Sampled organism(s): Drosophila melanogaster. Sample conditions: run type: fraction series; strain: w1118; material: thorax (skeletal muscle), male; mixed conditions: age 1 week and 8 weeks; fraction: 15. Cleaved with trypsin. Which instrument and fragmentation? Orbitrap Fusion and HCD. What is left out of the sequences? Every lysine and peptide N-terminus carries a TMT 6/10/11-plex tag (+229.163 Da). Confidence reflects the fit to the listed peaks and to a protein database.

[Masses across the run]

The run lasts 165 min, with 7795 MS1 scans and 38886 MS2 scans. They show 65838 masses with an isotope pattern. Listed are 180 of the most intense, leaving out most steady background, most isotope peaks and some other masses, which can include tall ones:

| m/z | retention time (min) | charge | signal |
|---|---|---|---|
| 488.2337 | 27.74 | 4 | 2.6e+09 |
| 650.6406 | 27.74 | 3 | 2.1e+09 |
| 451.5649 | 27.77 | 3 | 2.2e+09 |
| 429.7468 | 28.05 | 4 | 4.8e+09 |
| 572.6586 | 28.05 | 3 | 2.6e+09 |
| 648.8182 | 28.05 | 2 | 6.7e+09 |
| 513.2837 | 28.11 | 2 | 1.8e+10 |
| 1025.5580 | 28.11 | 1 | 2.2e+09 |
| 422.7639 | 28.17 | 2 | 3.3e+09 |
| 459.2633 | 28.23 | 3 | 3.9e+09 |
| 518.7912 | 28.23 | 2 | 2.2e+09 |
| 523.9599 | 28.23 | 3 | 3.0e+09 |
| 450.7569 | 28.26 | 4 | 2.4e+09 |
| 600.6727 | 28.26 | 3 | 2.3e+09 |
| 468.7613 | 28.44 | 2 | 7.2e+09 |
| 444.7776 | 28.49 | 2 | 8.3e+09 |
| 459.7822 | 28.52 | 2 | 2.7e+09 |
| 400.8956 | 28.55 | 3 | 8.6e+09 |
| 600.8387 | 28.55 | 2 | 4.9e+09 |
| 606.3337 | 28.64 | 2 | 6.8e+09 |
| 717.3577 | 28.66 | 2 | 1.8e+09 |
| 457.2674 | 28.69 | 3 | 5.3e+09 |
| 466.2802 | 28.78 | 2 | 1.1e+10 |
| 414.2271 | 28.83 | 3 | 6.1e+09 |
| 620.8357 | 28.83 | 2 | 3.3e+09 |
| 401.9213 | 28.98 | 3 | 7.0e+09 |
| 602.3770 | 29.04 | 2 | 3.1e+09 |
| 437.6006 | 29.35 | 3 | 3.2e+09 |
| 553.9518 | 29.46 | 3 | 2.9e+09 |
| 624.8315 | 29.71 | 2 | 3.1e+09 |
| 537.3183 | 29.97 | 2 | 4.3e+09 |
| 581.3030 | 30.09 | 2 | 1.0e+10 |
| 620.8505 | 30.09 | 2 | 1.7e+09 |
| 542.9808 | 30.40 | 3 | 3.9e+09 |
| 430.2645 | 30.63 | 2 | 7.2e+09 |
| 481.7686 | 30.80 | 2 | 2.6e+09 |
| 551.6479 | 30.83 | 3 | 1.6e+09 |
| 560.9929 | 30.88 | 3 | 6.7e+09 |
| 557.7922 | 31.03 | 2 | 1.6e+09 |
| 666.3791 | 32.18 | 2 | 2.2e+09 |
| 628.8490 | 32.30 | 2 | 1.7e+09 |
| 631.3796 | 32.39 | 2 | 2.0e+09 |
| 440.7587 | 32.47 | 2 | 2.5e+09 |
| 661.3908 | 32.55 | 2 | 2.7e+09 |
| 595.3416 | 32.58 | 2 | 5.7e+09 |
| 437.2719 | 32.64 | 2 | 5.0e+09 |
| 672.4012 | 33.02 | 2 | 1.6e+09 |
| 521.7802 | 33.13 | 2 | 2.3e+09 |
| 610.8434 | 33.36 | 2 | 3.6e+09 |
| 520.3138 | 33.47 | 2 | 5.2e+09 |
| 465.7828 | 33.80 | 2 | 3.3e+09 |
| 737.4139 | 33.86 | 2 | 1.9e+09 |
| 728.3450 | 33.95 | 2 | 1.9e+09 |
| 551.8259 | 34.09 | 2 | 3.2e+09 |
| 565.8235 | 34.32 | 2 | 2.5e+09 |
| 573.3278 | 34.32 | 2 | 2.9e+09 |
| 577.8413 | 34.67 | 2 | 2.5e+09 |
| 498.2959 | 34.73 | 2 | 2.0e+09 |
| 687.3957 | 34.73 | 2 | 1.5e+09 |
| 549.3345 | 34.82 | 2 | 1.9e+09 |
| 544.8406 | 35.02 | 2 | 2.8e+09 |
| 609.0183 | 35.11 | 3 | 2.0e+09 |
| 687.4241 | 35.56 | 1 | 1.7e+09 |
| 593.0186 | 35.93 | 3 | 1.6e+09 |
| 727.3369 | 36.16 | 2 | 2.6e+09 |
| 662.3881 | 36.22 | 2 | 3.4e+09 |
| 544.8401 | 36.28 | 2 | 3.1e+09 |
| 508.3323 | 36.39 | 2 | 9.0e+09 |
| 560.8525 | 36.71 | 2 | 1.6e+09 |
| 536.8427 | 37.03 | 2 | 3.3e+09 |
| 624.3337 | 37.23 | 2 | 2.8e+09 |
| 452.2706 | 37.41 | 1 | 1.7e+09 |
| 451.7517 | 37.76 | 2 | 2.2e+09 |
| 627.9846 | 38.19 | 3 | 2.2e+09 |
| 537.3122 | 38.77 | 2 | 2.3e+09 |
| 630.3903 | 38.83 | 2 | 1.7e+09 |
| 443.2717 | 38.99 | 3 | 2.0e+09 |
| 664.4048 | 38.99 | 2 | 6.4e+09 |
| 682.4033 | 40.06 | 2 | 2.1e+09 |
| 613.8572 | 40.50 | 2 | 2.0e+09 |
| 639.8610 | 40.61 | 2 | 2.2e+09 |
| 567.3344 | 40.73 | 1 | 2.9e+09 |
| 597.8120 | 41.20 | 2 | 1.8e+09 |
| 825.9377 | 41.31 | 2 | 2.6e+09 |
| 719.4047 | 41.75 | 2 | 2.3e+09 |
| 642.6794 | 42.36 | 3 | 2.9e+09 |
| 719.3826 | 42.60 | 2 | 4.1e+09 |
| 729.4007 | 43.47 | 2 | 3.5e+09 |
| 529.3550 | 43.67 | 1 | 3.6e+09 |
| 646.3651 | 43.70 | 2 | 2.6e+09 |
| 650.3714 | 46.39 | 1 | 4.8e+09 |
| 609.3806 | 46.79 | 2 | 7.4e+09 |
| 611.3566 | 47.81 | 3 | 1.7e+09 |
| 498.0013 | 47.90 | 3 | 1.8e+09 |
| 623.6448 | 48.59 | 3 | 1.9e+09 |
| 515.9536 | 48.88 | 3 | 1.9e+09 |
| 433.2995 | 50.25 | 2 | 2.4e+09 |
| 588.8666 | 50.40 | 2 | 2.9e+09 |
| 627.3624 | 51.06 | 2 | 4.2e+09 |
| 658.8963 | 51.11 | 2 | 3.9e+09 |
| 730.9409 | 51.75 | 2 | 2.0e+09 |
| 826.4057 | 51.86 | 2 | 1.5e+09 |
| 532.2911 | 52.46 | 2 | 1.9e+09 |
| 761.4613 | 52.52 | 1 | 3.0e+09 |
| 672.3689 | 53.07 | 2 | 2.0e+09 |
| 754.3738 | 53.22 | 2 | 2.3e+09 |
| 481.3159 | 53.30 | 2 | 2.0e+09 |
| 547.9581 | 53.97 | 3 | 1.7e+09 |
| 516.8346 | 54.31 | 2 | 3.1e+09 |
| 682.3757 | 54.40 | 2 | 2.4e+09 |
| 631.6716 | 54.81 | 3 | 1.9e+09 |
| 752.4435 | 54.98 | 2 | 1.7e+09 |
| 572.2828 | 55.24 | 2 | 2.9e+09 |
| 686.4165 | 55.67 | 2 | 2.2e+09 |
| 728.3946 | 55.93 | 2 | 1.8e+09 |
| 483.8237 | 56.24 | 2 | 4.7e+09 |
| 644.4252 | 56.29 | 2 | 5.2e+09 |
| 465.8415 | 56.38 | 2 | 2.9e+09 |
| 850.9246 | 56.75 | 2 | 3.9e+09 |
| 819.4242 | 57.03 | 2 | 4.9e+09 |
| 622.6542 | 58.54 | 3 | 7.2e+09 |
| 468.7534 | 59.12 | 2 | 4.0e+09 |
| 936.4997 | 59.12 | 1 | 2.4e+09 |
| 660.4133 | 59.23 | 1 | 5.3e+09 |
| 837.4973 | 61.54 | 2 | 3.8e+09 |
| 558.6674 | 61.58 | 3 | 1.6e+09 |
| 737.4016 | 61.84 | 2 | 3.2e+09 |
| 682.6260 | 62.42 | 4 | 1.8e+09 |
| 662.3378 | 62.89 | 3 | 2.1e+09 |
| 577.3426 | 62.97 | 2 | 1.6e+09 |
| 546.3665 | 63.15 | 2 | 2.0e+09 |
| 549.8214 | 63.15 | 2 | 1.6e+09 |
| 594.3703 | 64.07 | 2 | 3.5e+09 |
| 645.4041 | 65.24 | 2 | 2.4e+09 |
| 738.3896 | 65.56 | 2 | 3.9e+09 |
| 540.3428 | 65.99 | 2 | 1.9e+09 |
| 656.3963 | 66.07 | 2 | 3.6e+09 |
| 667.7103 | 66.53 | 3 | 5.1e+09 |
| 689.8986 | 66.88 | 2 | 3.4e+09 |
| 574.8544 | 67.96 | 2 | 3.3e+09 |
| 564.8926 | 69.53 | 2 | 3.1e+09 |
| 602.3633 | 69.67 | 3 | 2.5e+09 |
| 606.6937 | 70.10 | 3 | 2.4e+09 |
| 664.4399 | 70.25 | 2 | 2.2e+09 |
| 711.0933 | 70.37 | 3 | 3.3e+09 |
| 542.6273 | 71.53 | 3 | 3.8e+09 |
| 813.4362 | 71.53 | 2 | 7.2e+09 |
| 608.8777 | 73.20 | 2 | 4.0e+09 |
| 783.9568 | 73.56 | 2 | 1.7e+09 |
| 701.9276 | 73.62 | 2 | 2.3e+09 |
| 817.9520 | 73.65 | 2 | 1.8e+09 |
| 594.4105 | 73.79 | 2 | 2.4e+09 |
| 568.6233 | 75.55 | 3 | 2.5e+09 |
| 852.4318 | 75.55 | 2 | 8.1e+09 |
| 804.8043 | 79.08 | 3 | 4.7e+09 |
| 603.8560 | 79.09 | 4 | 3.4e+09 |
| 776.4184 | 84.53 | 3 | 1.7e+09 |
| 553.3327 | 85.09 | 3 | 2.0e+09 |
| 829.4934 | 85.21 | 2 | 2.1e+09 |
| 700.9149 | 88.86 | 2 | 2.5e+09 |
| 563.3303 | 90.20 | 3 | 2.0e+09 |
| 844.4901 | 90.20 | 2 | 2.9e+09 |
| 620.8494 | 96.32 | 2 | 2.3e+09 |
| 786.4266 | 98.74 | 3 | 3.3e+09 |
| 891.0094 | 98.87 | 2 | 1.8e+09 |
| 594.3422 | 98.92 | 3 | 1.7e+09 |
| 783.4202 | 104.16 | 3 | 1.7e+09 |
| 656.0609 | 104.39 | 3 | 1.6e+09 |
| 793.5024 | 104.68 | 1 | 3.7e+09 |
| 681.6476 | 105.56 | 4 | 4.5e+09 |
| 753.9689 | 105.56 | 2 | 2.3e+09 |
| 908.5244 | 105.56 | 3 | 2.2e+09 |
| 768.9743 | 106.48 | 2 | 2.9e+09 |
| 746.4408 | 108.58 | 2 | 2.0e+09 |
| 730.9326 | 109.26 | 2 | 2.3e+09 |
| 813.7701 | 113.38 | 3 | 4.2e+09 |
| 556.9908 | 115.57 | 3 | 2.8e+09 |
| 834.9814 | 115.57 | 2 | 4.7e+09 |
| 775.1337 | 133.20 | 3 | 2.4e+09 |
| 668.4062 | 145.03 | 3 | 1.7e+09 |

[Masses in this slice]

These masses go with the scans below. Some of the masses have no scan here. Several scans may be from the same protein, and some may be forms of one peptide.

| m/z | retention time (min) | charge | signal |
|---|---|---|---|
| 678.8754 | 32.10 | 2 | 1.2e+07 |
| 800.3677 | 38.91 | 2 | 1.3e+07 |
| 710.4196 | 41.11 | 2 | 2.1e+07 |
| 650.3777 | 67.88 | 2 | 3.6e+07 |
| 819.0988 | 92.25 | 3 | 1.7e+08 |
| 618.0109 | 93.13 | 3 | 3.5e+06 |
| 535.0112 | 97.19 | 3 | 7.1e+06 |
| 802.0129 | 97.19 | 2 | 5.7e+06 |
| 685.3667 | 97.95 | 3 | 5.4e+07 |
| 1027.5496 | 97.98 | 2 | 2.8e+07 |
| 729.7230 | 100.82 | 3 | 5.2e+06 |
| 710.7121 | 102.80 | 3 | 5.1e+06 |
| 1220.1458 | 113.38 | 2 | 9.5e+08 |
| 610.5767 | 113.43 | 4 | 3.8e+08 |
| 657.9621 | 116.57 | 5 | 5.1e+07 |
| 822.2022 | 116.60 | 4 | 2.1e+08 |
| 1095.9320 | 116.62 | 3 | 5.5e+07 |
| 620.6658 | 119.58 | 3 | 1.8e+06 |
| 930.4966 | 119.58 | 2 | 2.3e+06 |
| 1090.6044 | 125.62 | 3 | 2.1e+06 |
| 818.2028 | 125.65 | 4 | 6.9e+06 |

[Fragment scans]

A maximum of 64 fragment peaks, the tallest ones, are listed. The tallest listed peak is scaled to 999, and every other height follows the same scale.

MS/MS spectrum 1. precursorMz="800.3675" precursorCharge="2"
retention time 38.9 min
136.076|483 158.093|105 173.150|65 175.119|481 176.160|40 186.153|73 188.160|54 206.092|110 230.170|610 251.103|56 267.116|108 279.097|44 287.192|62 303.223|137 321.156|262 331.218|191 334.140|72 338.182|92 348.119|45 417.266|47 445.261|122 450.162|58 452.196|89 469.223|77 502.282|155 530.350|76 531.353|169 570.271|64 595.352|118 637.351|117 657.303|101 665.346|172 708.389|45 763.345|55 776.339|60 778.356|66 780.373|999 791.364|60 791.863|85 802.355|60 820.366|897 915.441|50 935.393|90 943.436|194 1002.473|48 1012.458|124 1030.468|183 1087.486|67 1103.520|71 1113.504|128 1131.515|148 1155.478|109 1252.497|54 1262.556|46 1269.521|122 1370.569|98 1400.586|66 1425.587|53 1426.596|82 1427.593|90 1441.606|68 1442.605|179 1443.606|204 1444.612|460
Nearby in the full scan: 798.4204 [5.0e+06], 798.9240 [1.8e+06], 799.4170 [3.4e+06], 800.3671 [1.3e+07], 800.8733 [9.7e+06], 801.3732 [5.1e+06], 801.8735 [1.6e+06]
Peptide call: TNGYDYSTMYR (near certain)
Protein: Larval serum protein 1 beta chain (Lsp1beta, P11996)
Annotation:
* 175.119 = y1
* 338.182 = y2
* 469.223 = y3
* 570.271 = y4
* 657.303 = y5
* 820.366 = y6
* 935.393 = y7
* 1155.478 = y9
* 1269.521 = y10
* 331.218 = b1
* 445.261 = b2
* 502.282 = b3
* 665.346 = b4
* 780.373 = b5
* 943.436 = b6
* 1030.468 = b7
* 1131.515 = b8
* 1262.556 = b9
* 158.093 = y1-NH3
* 321.156 = y2-NH3
* 452.196 = y3-NH3
* 802.355 = y6-H2O
* 1252.497 = y10-NH3
* 763.345 = b5-NH3
* 1012.458 = b7-H2O
* 1113.504 = b8-H2O
* 303.223 = a1
* 417.266 = a2
* 637.351 = a4
* 915.441 = a6
* 1002.473 = a7
* 1103.520 = a8
* 791.364 = p-H2O^2
* 791.863 = p-NH3^2
* 251.103 = int(YS)
* 279.097 = int(YD)
* 450.162 = int(NGYD)
* 136.076 = Y immonium
* 230.170 = whole tag

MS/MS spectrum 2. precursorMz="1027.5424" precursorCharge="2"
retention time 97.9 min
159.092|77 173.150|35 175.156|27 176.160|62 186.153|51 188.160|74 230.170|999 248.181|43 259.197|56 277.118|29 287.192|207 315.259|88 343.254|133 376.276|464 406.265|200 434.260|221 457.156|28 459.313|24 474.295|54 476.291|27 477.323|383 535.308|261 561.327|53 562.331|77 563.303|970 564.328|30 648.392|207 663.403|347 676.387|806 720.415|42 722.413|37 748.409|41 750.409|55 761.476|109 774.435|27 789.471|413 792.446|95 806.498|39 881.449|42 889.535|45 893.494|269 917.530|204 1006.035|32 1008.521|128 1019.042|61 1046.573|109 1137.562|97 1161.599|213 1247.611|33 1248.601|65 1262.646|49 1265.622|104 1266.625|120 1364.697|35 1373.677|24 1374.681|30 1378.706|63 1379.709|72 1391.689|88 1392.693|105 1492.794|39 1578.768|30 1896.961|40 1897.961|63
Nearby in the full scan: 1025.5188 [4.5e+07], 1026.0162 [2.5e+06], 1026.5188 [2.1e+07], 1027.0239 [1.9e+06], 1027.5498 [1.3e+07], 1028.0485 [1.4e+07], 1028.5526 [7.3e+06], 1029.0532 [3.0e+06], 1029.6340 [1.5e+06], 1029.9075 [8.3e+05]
Peptide call: GFELIQEDTEWTK (near certain)
Protein: Oxidation resistance protein 1 (mtd, A0A0B4K620)
Annotation:
* 376.276 = y1
* 477.323 = y2
* 663.403 = y3
* 792.446 = y4
* 893.494 = y5
* 1008.521 = y6
* 1137.562 = y7
* 1265.622 = y8
* 1378.706 = y9
* 287.192 = b1
* 434.260 = b2
* 563.303 = b3
* 676.387 = b4
* 789.471 = b5
* 917.530 = b6
* 1046.573 = b7
* 1161.599 = b8
* 1262.646 = b9
* 1391.689 = b10
* 459.313 = y2-H2O
* 774.435 = y4-H2O
* 1247.611 = y8-H2O
* 1248.601 = y8-NH3
* 1373.677 = b10-H2O
* 259.197 = a1
* 406.265 = a2
* 535.308 = a3
* 648.392 = a4
* 761.476 = a5
* 889.535 = a6
* 1019.042 = p-NH3^2
* 277.118 = int(FE)
* 159.092 = W immonium
* 230.170 = whole tag
* 1266.625 = y8 isotope
* 1374.681 = b10-H2O isotope
* 1379.709 = y9 isotope
* 1392.693 = b10 isotope

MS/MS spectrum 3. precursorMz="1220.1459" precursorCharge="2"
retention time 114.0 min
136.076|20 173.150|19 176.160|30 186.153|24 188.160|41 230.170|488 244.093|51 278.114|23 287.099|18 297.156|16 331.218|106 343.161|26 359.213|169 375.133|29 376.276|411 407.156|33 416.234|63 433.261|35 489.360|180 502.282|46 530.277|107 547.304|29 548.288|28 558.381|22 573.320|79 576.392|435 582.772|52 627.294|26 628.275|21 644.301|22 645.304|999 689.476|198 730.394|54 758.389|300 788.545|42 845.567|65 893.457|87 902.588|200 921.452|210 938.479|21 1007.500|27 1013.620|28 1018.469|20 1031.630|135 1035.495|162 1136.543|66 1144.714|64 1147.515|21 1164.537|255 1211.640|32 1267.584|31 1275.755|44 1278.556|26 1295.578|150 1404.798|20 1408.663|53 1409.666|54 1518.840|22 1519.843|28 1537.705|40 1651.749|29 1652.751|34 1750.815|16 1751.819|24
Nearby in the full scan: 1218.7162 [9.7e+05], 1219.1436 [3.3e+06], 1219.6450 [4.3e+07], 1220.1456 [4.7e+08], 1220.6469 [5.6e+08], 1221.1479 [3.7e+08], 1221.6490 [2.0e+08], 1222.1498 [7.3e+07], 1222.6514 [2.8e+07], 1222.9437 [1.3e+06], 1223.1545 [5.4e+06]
Peptide call: EGNDLYNEMIEGGVISLK (near certain)
Protein: ATP synthase subunit beta, mitochondrial (ATPsynbeta, Q05825)
Annotation:
* 376.276 = y1
* 489.360 = y2
* 576.392 = y3
* 689.476 = y4
* 788.545 = y5
* 845.567 = y6
* 902.588 = y7
* 1031.630 = y8
* 1144.714 = y9
* 1275.755 = y10
* 1404.798 = y11
* 1518.840 = y12
* 359.213 = b1
* 416.234 = b2
* 530.277 = b3
* 645.304 = b4
* 758.389 = b5
* 921.452 = b6
* 1035.495 = b7
* 1164.537 = b8
* 1295.578 = b9
* 1408.663 = b10
* 1537.705 = b11
* 1651.749 = b13
* 1750.815 = b14
* 558.381 = y3-H2O
* 1013.620 = y8-H2O
* 627.294 = b4-H2O
* 628.275 = b4-NH3
* 1018.469 = b7-NH3
* 1147.515 = b8-NH3
* 1278.556 = b9-NH3
* 331.218 = a1
* 502.282 = a3
* 730.394 = a5
* 893.457 = a6
* 1007.500 = a7
* 1136.543 = a8
* 1267.584 = a9
* 1211.640 = p-NH3^2
* 244.093 = int(NE)
* 278.114 = int(YN)
* 287.099 = int(GND)
* 343.161 = int(NDL)
* 375.133 = int(NEM)
* 407.156 = int(YNE)
* 136.076 = Y immonium
* 230.170 = whole tag
* 1409.666 = b10 isotope
* 1519.843 = y12 isotope
* 1652.751 = b13 isotope
* 1751.819 = b14 isotope

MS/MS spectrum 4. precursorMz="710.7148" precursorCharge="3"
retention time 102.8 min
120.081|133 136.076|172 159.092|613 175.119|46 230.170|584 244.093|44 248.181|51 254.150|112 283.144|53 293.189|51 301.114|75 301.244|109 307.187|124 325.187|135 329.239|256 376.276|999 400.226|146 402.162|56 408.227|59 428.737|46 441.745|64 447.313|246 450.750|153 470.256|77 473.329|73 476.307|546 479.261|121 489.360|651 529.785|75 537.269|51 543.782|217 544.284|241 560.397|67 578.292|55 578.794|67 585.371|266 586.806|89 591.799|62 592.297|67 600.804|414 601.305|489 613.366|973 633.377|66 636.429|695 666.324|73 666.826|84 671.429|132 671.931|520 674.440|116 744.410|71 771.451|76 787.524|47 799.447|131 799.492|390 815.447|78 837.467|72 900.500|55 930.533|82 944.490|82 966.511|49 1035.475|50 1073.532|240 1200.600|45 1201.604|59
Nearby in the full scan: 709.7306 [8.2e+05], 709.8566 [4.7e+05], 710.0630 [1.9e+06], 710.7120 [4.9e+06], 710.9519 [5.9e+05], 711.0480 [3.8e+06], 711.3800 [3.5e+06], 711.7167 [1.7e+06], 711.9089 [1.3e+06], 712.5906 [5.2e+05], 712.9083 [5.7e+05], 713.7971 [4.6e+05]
Peptide call: VFHWTGENMYFIK (near certain)
Protein: Oxidation resistance protein 1 (mtd, A0A0B4K620)
Annotation:
* 376.276 = y1
* 489.360 = y2
* 636.429 = y3
* 799.492 = y4
* 930.533 = y5
* 601.305 = y12^3
* 329.239 = b1
* 476.307 = b2
* 613.366 = b3
* 307.187 = b3^2
* 799.447 = b4
* 400.226 = b4^2
* 900.500 = b5
* 450.750 = b5^2
* 479.261 = b6^2
* 543.782 = b7^2
* 1200.600 = b8
* 600.804 = b8^2
* 666.324 = b9^2
* 578.794 = y7-NH3^2
* 441.745 = b5-H2O^2
* 470.256 = b6-H2O^2
* 591.799 = b8-H2O^2
* 301.244 = a1
* 585.371 = a3
* 771.451 = a4
* 244.093 = int(EN)
* 301.114 = int(GEN)
* 402.162 = int(TGEN)
* 120.081 = F immonium
* 136.076 = Y immonium
* 159.092 = W immonium
* 230.170 = whole tag
* 544.284 = b7^2 isotope
* 592.297 = b8-H2O^2 isotope
* 666.826 = b9^2 isotope
* 1201.604 = b8 isotope

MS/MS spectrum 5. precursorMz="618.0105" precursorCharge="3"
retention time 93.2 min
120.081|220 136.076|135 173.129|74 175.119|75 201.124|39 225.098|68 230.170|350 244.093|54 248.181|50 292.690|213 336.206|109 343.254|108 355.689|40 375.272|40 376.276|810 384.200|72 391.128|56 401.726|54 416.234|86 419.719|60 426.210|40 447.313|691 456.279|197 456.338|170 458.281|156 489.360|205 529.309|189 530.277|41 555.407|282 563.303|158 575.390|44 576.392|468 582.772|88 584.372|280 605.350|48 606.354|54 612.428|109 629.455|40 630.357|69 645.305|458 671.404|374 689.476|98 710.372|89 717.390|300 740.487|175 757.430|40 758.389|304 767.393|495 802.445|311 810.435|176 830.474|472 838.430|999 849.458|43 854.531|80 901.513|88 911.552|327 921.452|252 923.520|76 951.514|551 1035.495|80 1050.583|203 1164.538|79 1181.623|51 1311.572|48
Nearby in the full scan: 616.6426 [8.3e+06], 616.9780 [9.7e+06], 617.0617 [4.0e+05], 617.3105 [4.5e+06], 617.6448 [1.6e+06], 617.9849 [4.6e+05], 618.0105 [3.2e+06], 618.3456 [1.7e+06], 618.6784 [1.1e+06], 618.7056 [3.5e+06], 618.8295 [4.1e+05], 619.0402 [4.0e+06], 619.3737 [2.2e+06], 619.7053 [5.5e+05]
Peptide call: GEFFGALVMSHAK (near certain)
Protein: Larval serum protein 1 beta chain (Lsp1beta, P11996)
Annotation:
* 376.276 = y1
* 447.313 = y2
* 584.372 = y3
* 292.690 = y3^2
* 671.404 = y4
* 336.206 = y4^2
* 802.445 = y5
* 401.726 = y5^2
* 901.513 = y6
* 416.234 = b2
* 563.303 = b3
* 710.372 = b4
* 767.393 = b5
* 838.430 = b6
* 951.514 = b7
* 1050.583 = b8
* 1181.623 = b9
* 810.435 = a6
* 923.520 = a7
* 225.098 = int(SH)
* 120.081 = F immonium
* 230.170 = whole tag

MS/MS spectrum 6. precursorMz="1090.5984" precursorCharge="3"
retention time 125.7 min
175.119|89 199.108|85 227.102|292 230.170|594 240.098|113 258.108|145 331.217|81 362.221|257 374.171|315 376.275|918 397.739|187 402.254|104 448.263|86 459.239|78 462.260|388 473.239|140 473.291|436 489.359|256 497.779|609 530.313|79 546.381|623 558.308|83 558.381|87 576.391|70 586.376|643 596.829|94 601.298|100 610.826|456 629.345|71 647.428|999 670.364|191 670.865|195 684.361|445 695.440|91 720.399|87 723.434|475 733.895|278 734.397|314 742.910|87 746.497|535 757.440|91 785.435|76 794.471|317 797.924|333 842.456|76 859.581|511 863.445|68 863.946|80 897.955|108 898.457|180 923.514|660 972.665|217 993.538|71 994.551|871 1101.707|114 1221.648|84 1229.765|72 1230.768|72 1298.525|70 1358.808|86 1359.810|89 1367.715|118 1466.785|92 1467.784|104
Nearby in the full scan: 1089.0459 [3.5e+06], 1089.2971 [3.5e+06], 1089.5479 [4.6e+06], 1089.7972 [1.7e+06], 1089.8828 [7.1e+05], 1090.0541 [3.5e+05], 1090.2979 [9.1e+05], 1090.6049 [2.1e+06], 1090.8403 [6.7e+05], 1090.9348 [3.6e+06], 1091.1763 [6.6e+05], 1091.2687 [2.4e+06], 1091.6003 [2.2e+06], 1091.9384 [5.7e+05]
Peptide call: TAAIHAEAPEFVQMSVEQEILVTGIK (near certain)
Protein: ATP synthase subunit beta, mitochondrial (ATPsynbeta, Q05825)
Annotation:
* 376.275 = y1
* 489.359 = y2
* 546.381 = y3
* 647.428 = y4
* 746.497 = y5
* 859.581 = y6
* 972.665 = y7
* 1101.707 = y8
* 1229.765 = y9
* 1358.808 = y10
* 331.217 = b1
* 402.254 = b2
* 473.291 = b3
* 586.376 = b4
* 723.434 = b5
* 362.221 = b5^2
* 794.471 = b6
* 397.739 = b6^2
* 923.514 = b7
* 462.260 = b7^2
* 994.551 = b8
* 497.779 = b8^2
* 610.826 = b10^2
* 1367.715 = b11
* 684.361 = b11^2
* 1466.785 = b12
* 733.895 = b12^2
* 797.924 = b13^2
* 863.445 = b14^2
* 897.955 = b15-H2O^2
* 558.381 = a4
* 695.440 = a5
* 199.108 = int(PE-CO)
* 227.102 = int(PE)
* 240.098 = int(EQ-H2O)
* 258.108 = int(EQ)
* 374.171 = int(PEF)
* 473.239 = int(PEFV)
* 601.298 = int(PEFVQ)
* 230.170 = whole tag
* 734.397 = b12^2 isotope
* 863.946 = b14^2 isotope
* 898.457 = b15-H2O^2 isotope
* 1230.768 = y9 isotope
* 1359.810 = y10 isotope
* 1467.784 = b12 isotope

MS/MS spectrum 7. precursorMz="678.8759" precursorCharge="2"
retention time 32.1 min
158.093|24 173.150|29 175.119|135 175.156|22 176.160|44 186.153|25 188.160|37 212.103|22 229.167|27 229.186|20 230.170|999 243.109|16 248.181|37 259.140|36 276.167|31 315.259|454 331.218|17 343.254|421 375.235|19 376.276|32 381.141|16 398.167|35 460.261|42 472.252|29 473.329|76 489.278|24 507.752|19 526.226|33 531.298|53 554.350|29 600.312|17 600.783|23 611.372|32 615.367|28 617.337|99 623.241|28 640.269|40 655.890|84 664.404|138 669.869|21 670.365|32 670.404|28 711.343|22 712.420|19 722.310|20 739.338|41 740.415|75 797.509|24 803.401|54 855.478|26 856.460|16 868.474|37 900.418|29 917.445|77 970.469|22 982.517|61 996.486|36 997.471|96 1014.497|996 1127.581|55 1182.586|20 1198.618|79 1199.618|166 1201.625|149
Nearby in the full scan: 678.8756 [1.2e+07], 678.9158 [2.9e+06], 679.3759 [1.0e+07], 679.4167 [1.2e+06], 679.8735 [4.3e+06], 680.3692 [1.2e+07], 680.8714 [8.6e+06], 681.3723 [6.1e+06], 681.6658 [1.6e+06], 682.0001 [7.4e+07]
Peptide call: IPNGEQNVTR (near certain)
Protein: Serine/threonine-protein kinase STK11 (Lkb1, Q8T9L5)
Annotation:
* 175.119 = y1
* 276.167 = y2
* 375.235 = y3
* 489.278 = y4
* 617.337 = y5
* 803.401 = y7
* 917.445 = y8
* 1014.497 = y9
* 507.752 = y9^2
* 343.254 = b1
* 554.350 = b3
* 611.372 = b4
* 740.415 = b5
* 868.474 = b6
* 982.517 = b7
* 158.093 = y1-NH3
* 259.140 = y2-NH3
* 472.252 = y4-NH3
* 600.312 = y5-NH3
* 900.418 = y8-NH3
* 996.486 = y9-H2O
* 997.471 = y9-NH3
* 315.259 = a1
* 712.420 = a5
* 669.869 = p-H2O^2
* 670.365 = p-NH3^2
* 212.103 = int(PN)
* 243.109 = int(QN)
* 398.167 = int(PNGE)
* 526.226 = int(PNGEQ)
* 640.269 = int(PNGEQN)
* 230.170 = whole tag

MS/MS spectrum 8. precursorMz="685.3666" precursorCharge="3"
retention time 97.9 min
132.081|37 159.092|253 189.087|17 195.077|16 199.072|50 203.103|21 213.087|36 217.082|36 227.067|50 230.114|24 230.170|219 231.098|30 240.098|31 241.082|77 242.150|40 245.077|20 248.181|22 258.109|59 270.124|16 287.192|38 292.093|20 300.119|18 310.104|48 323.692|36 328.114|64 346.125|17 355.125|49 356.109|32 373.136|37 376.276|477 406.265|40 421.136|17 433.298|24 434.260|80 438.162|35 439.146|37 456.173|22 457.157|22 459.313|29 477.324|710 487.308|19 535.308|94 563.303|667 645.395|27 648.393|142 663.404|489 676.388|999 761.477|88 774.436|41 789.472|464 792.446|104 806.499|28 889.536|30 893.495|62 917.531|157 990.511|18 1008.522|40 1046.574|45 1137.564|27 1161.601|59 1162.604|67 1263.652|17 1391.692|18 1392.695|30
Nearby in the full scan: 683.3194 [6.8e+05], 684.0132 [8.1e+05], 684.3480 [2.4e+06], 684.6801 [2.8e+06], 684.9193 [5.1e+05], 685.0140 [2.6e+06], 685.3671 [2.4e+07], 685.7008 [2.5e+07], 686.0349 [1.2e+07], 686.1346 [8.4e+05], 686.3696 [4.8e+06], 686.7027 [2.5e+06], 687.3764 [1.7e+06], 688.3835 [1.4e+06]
The same neutral mass as scan 2, in a different charge state and at about the same time. Shared peaks include that scan's b10, y1, y2, y3, y4, y5, y6 and y7.
Peptide call: GFELIQEDTEWTK (near certain)
Protein: Oxidation resistance protein 1 (mtd, A0A0B4K620)
Annotation:
* 376.276 = y1
* 477.324 = y2
* 663.404 = y3
* 792.446 = y4
* 893.495 = y5
* 1008.522 = y6
* 1137.564 = y7
* 287.192 = b1
* 434.260 = b2
* 563.303 = b3
* 676.388 = b4
* 789.472 = b5
* 917.531 = b6
* 1046.574 = b7
* 1161.601 = b8
* 1391.692 = b10
* 459.313 = y2-H2O
* 645.395 = y3-H2O
* 323.692 = y3-NH3^2
* 774.436 = y4-H2O
* 990.511 = y6-H2O
* 406.265 = a2
* 535.308 = a3
* 648.393 = a4
* 761.477 = a5
* 889.536 = a6
* 189.087 = int(DT-CO)
* 199.072 = int(DT-H2O)
* 203.103 = int(TE-CO)
* 213.087 = int(TE-H2O)
* 217.082 = int(DT)
* 227.067 = int(ED-H2O)
* 230.114 = int(QE-CO)
* 231.098 = int(TE)
* 240.098 = int(QE-H2O)
* 242.150 = int(IQ)
* 245.077 = int(ED)
* 258.109 = int(QE)
* 328.114 = int(EDT-H2O)
* 346.125 = int(EDT)
* 355.125 = int(QED-H2O)
* 373.136 = int(QED)
* 159.092 = W immonium
* 230.170 = whole tag
* 1162.604 = b8 isotope

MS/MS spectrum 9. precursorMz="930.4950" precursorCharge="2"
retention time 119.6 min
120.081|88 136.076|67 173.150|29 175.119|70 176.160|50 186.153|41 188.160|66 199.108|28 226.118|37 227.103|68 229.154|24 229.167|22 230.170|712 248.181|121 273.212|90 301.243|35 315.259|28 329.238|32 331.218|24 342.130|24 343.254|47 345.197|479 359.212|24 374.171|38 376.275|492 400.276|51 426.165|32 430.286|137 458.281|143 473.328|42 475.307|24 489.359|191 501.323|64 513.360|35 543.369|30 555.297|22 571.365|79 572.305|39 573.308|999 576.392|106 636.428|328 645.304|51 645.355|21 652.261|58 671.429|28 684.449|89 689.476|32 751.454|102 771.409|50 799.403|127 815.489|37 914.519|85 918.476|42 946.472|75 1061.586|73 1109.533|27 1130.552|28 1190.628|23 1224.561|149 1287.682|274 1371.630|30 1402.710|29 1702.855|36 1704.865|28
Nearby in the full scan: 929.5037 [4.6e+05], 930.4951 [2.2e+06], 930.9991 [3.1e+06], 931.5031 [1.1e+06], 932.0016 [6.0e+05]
Peptide call: DIDPEFYDFLK (near certain)
Protein: Nucleolar complex protein 2 (Noc2, Q9VIF0)
Annotation:
* 376.275 = y1
* 489.359 = y2
* 636.428 = y3
* 751.454 = y4
* 914.519 = y5
* 1061.586 = y6
* 1190.628 = y7
* 1287.682 = y8
* 1402.710 = y9
* 345.197 = b1
* 458.281 = b2
* 573.308 = b3
* 799.403 = b5
* 946.472 = b6
* 1109.533 = b7
* 1224.561 = b8
* 1371.630 = b9
* 555.297 = b3-H2O
* 430.286 = a2
* 771.409 = a5
* 918.476 = a6
* 199.108 = int(PE-CO)
* 227.103 = int(PE)
* 342.130 = int(DPE)
* 374.171 = int(PEF)
* 426.165 = int(FYD)
* 652.261 = int(PEFYD)
* 120.081 = F immonium
* 136.076 = Y immonium
* 230.170 = whole tag

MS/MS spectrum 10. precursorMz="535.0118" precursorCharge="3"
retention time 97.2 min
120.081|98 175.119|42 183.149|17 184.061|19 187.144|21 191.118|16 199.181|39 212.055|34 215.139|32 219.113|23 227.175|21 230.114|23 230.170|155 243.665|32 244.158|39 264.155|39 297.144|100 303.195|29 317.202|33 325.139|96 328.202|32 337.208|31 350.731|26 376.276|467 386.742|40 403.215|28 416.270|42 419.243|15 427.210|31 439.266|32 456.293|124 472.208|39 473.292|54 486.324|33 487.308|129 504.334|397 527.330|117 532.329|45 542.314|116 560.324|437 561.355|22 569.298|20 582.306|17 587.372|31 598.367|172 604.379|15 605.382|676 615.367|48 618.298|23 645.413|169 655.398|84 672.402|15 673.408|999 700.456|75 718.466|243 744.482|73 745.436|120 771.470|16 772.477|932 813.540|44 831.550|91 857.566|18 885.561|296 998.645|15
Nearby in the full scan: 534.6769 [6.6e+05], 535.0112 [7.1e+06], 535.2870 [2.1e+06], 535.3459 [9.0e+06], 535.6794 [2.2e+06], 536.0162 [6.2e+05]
Peptide call: SVGSLVLLTQK (near certain)
Protein: Transcription factor E2F2 (E2f2, O77051)
Annotation:
* 376.276 = y1
* 504.334 = y2
* 605.382 = y3
* 303.195 = y3^2
* 718.466 = y4
* 831.550 = y5
* 317.202 = b1
* 416.270 = b2
* 473.292 = b3
* 560.324 = b4
* 673.408 = b5
* 772.477 = b6
* 885.561 = b7
* 998.645 = b8
* 486.324 = y2-H2O
* 487.308 = y2-NH3
* 244.158 = y2-NH3^2
* 587.372 = y3-H2O
* 700.456 = y4-H2O
* 350.731 = y4-H2O^2
* 813.540 = y5-H2O
* 542.314 = b4-H2O
* 655.398 = b5-H2O
* 532.329 = a4
* 645.413 = a5
* 744.482 = a6
* 857.566 = a7
* 187.144 = int(LT-CO)
* 199.181 = int(LL-CO)
* 215.139 = int(LT)
* 227.175 = int(LL)
* 230.114 = int(TQ)
* 230.170 = whole tag

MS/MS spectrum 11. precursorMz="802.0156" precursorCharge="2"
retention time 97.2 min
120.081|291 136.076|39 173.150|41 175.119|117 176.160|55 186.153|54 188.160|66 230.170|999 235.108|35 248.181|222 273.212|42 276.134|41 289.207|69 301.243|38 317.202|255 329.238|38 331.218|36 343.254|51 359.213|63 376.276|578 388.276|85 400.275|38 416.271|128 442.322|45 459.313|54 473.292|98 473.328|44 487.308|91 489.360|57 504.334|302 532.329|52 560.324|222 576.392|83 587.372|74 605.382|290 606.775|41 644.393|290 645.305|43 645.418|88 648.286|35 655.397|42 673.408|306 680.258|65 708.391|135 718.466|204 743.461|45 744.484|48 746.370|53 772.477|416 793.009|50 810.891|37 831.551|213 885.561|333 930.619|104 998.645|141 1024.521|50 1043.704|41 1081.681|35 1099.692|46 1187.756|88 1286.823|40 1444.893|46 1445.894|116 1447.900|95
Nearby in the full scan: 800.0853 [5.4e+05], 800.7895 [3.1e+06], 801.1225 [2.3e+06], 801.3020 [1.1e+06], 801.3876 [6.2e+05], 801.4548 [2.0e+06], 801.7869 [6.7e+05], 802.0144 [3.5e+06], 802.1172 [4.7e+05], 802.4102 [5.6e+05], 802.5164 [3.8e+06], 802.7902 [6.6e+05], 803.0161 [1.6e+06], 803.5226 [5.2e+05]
Same neutral mass as scan 10, in a different charge state and at about the same time. Shared peaks include that scan's b6, b7, b8, y1, y2, y3, y4 and y5.
Peptide call: SVGSLVLLTQK (near certain)
Protein: Transcription factor E2F2 (E2f2, O77051)
Annotation:
* 376.276 = y1
* 504.334 = y2
* 605.382 = y3
* 718.466 = y4
* 831.551 = y5
* 930.619 = y6
* 1043.704 = y7
* 1187.756 = y9
* 1286.823 = y10
* 317.202 = b1
* 416.271 = b2
* 473.292 = b3
* 560.324 = b4
* 673.408 = b5
* 772.477 = b6
* 885.561 = b7
* 998.645 = b8
* 1099.692 = b9
* 487.308 = y2-NH3
* 587.372 = y3-H2O
* 655.397 = b5-H2O
* 1081.681 = b9-H2O
* 289.207 = a1
* 388.276 = a2
* 532.329 = a4
* 645.418 = a5
* 744.484 = a6
* 793.009 = p-H2O^2
* 230.170 = whole tag

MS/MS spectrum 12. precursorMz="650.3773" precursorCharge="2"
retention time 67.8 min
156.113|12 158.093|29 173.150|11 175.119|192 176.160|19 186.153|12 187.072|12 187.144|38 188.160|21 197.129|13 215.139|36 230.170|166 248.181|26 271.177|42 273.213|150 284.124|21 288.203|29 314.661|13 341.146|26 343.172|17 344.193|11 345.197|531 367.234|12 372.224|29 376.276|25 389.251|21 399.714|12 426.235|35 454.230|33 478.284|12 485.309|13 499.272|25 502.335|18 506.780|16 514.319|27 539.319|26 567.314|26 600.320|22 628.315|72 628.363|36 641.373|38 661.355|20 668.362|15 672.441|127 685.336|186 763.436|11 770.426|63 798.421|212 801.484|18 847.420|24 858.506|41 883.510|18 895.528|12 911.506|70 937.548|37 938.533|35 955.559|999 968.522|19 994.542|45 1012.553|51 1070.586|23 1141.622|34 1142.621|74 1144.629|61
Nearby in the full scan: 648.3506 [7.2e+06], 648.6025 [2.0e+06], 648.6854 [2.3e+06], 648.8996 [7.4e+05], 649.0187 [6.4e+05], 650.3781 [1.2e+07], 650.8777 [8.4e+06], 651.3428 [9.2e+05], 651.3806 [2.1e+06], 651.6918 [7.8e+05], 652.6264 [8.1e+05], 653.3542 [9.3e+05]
Peptide call: DPGEGLLTLR (near certain)
Protein: Arouser, isoform A (aru, Q8IPW1)
Annotation:
* 175.119 = y1
* 288.203 = y2
* 389.251 = y3
* 502.335 = y4
* 672.441 = y6
* 801.484 = y7
* 858.506 = y8
* 955.559 = y9
* 478.284 = y9^2
* 345.197 = b1
* 499.272 = b3
* 628.315 = b4
* 685.336 = b5
* 798.421 = b6
* 911.506 = b7
* 1012.553 = b8
* 158.093 = y1-NH3
* 271.177 = y2-NH3
* 372.224 = y3-NH3
* 485.309 = y4-NH3
* 937.548 = y9-H2O
* 938.533 = y9-NH3
* 994.542 = b8-H2O
* 600.320 = a4
* 770.426 = a6
* 883.510 = a7
* 641.373 = p-H2O^2
* 187.072 = int(GE)
* 187.144 = int(LT-CO)
* 197.129 = int(LT-H2O)
* 215.139 = int(LT)
* 284.124 = int(PGE)
* 341.146 = int(PGEG)
* 454.230 = int(PGEGL)
* 567.314 = int(PGEGLL)
* 230.170 = whole tag

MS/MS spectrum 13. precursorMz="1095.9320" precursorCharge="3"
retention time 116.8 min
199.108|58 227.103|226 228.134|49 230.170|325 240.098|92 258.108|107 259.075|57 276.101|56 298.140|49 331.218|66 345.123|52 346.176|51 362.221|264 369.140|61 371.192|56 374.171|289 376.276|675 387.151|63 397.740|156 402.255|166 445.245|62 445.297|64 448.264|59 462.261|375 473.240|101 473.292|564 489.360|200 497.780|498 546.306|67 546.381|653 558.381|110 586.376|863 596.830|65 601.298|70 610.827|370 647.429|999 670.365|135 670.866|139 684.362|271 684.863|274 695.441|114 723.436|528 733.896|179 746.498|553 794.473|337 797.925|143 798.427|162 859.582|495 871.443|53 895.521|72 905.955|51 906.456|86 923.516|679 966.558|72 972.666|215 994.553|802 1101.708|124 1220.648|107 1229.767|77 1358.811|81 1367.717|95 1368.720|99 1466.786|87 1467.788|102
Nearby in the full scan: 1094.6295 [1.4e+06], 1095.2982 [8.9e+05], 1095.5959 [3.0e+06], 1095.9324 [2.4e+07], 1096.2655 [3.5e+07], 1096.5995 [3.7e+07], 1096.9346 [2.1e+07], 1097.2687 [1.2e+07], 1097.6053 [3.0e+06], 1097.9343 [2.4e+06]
Against scan 6, the neutral mass is about 16.00 Da heavier. Recurring here: scan 6's y3, y4, y5, y6, y7, y8, y9 and y10. Moved by the same mass, divided by the ion's charge: scan 6's b14^2 to 871.443.
Peptide call: TAAIHAEAPEFVQM[+15.9949]SVEQEILVTGIK (near certain)
Protein: ATP synthase subunit beta, mitochondrial (ATPsynbeta, Q05825)
Annotation:
* 376.276 = y1
* 489.360 = y2
* 546.381 = y3
* 647.429 = y4
* 746.498 = y5
* 859.582 = y6
* 972.666 = y7
* 1101.708 = y8
* 1229.767 = y9
* 1358.811 = y10
* 331.218 = b1
* 402.255 = b2
* 473.292 = b3
* 586.376 = b4
* 723.436 = b5
* 362.221 = b5^2
* 794.473 = b6
* 397.740 = b6^2
* 923.516 = b7
* 462.261 = b7^2
* 994.553 = b8
* 497.780 = b8^2
* 546.306 = b9^2
* 1220.648 = b10
* 610.827 = b10^2
* 1367.717 = b11
* 684.362 = b11^2
* 1466.786 = b12
* 733.896 = b12^2
* 797.925 = b13^2
* 871.443 = b14^2
* 905.955 = b15-H2O^2
* 445.297 = a3
* 558.381 = a4
* 695.441 = a5
* 895.521 = a7
* 966.558 = a8
* 199.108 = int(PE-CO)
* 227.103 = int(PE)
* 228.134 = int(VQ)
* 240.098 = int(EQ-H2O)
* 258.108 = int(EQ)
* 276.101 = int(QM[+15.9949])
* 298.140 = int(EAP)
* 369.140 = int(EQE-H2O)
* 371.192 = int(QEI)
* 374.171 = int(PEF)
* 387.151 = int(EQE)
* 473.240 = int(PEFV)
* 601.298 = int(PEFVQ)
* 230.170 = whole tag
* 684.863 = b11^2 isotope
* 798.427 = b13^2 isotope
* 906.456 = b15-H2O^2 isotope
* 1368.720 = b11 isotope
* 1467.788 = b12 isotope

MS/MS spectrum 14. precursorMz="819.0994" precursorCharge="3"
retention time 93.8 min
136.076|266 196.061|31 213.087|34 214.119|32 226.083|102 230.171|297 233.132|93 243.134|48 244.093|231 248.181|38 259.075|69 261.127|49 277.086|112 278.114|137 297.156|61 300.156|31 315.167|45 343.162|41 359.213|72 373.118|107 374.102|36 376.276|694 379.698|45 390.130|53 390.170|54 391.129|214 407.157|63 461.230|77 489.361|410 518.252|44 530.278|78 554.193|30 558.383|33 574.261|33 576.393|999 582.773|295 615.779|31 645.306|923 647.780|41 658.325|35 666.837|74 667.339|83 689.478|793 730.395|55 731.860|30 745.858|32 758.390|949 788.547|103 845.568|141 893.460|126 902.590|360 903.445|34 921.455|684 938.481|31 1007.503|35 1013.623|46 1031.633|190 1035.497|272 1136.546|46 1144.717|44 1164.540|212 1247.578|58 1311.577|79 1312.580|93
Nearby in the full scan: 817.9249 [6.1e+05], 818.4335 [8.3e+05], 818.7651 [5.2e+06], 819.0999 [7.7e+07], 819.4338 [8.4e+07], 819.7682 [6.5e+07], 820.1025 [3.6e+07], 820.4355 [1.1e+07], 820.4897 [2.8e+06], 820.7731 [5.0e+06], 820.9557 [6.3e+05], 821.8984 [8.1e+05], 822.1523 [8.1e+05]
Against scan 3, the neutral mass is about 16.00 Da heavier. Recurring here: scan 3's y2, y3, y4, y5, y6, y7, y8 and y9. Moved by the same mass: that scan's b9 to 1311.577.
Peptide call: EGNDLYNEM[+15.9949]IEGGVISLK (near certain)
Protein: ATP synthase subunit beta, mitochondrial (ATPsynbeta, Q05825)
Annotation:
* 376.276 = y1
* 489.361 = y2
* 576.393 = y3
* 689.478 = y4
* 788.547 = y5
* 845.568 = y6
* 902.590 = y7
* 1031.633 = y8
* 1144.717 = y9
* 359.213 = b1
* 530.278 = b3
* 645.306 = b4
* 758.390 = b5
* 921.455 = b6
* 1035.497 = b7
* 1164.540 = b8
* 1311.577 = b9
* 558.383 = y3-H2O
* 1013.623 = y8-H2O
* 903.445 = b6-H2O
* 1247.578 = b9-CH4SO
* 730.395 = a5
* 893.460 = a6
* 1007.503 = a7
* 1136.546 = a8
* 214.119 = int(GGV)
* 226.083 = int(NE-H2O)
* 233.132 = int(M[+15.9949]I-CO)
* 243.134 = int(IE)
* 244.093 = int(NE)
* 259.075 = int(EM[+15.9949]-H2O)
* 261.127 = int(M[+15.9949]I)
* 277.086 = int(EM[+15.9949])
* 278.114 = int(YN)
* 300.156 = int(IEG)
* 343.162 = int(NDL)
* 373.118 = int(NEM[+15.9949]-H2O)
* 390.170 = int(EM[+15.9949]I)
* 391.129 = int(NEM[+15.9949])
* 407.157 = int(YNE)
* 554.193 = int(YNEM[+15.9949])
* 136.076 = Y immonium
* 230.171 = whole tag
* 1312.580 = b9 isotope

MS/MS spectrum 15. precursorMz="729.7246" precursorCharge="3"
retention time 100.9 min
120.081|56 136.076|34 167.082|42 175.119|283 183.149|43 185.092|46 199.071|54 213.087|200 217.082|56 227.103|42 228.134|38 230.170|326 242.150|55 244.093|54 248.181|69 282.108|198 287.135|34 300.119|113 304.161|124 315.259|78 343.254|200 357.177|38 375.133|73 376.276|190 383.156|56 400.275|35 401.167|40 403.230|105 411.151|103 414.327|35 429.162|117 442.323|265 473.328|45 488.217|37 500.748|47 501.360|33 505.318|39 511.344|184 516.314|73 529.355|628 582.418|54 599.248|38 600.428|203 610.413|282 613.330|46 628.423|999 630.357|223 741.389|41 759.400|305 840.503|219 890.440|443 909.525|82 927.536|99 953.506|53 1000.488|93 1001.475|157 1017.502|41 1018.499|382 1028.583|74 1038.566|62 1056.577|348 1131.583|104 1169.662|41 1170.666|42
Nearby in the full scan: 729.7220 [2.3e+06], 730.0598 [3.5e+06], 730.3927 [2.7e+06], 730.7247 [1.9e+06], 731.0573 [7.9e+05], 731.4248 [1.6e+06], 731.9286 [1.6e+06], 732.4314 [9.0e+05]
Peptide call: LVSVPDSEIQMENLVER (near certain)
Protein: Phosphatidylinositol 3-kinase catalytic subunit type 3 (Pi3K59F, P91635)
Annotation:
* 175.119 = y1
* 304.161 = y2
* 403.230 = y3
* 516.314 = y4
* 630.357 = y5
* 759.400 = y6
* 890.440 = y7
* 1018.499 = y8
* 1131.583 = y9
* 343.254 = b1
* 442.323 = b2
* 529.355 = b3
* 628.423 = b4
* 840.503 = b6
* 927.536 = b7
* 1056.577 = b8
* 1169.662 = b9
* 287.135 = y2-NH3
* 613.330 = y5-NH3
* 741.389 = y6-H2O
* 1000.488 = y8-H2O
* 1001.475 = y8-NH3
* 500.748 = y8-H2O^2
* 511.344 = b3-H2O
* 610.413 = b4-H2O
* 909.525 = b7-H2O
* 1038.566 = b8-H2O
* 315.259 = a1
* 414.327 = a2
* 501.360 = a3
* 600.428 = a4
* 1028.583 = a8
* 185.092 = int(PD-CO)
* 199.071 = int(SE-H2O)
* 213.087 = int(PD)
* 217.082 = int(SE)
* 228.134 = int(NL)
* 242.150 = int(IQ)
* 244.093 = int(EN)
* 282.108 = int(PDS-H2O)
* 300.119 = int(PDS)
* 357.177 = int(ENL)
* 375.133 = int(MEN)
* 429.162 = int(PDSE)
* 488.217 = int(MENL)
* 230.170 = whole tag
* 1170.666 = b9 isotope

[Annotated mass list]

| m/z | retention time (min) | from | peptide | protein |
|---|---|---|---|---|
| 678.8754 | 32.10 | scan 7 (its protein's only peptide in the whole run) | IPNGEQNVTR | Lkb1 (rests on one peptide) |
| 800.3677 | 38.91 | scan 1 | TNGYDYSTMYR | Lsp1beta |
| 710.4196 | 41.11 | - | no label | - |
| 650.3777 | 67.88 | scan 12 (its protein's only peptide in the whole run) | DPGEGLLTLR | aru (rests on one peptide) |
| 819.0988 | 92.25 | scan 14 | EGNDLYNEM[+15.9949]IEGGVISLK | ATPsynbeta |
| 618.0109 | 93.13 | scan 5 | GEFFGALVMSHAK | Lsp1beta |
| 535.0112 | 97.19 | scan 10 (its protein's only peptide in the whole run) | SVGSLVLLTQK | E2f2 (rests on one peptide) |
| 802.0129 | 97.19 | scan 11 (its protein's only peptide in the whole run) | SVGSLVLLTQK | E2f2 (rests on one peptide) |
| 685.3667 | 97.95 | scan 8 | GFELIQEDTEWTK | mtd |
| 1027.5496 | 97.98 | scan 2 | GFELIQEDTEWTK | mtd |
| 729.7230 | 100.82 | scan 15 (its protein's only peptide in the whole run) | LVSVPDSEIQMENLVER | Pi3K59F (rests on one peptide) |
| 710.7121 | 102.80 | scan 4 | VFHWTGENMYFIK | mtd |
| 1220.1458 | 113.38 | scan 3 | EGNDLYNEMIEGGVISLK | ATPsynbeta |
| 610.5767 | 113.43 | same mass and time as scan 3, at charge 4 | EGNDLYNEMIEGGVISLK | ATPsynbeta |
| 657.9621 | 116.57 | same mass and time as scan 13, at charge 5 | TAAIHAEAPEFVQM[+15.9949]SVEQEILVTGIK | ATPsynbeta |
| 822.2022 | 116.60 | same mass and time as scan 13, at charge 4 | TAAIHAEAPEFVQM[+15.9949]SVEQEILVTGIK | ATPsynbeta |
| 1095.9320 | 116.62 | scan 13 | TAAIHAEAPEFVQM[+15.9949]SVEQEILVTGIK | ATPsynbeta |
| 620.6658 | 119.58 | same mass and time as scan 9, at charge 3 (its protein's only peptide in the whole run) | DIDPEFYDFLK | Noc2 (rests on one peptide) |
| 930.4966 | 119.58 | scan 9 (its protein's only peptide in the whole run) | DIDPEFYDFLK | Noc2 (rests on one peptide) |
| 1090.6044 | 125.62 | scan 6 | TAAIHAEAPEFVQMSVEQEILVTGIK | ATPsynbeta |
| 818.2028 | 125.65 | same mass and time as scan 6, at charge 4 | TAAIHAEAPEFVQMSVEQEILVTGIK | ATPsynbeta |

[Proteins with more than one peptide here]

- Scans 1 and 5: 2 peptides of Larval serum protein 1 beta chain (Lsp1beta, P11996). These scans cover residues 92-104 and 202-212 of its 789 residues.
- Scans 2, 4 and 8: 2 peptides of Oxidation resistance protein 1 (mtd, A0A0B4K620). These scans cover residues 1080-1092 and 1276-1288 of its 1344 residues.
- Scans 3, 6, 13 and 14: 2 peptides of ATP synthase subunit beta, mitochondrial (ATPsynbeta, Q05825). These scans cover residues 140-165 and 219-236 of its 505 residues.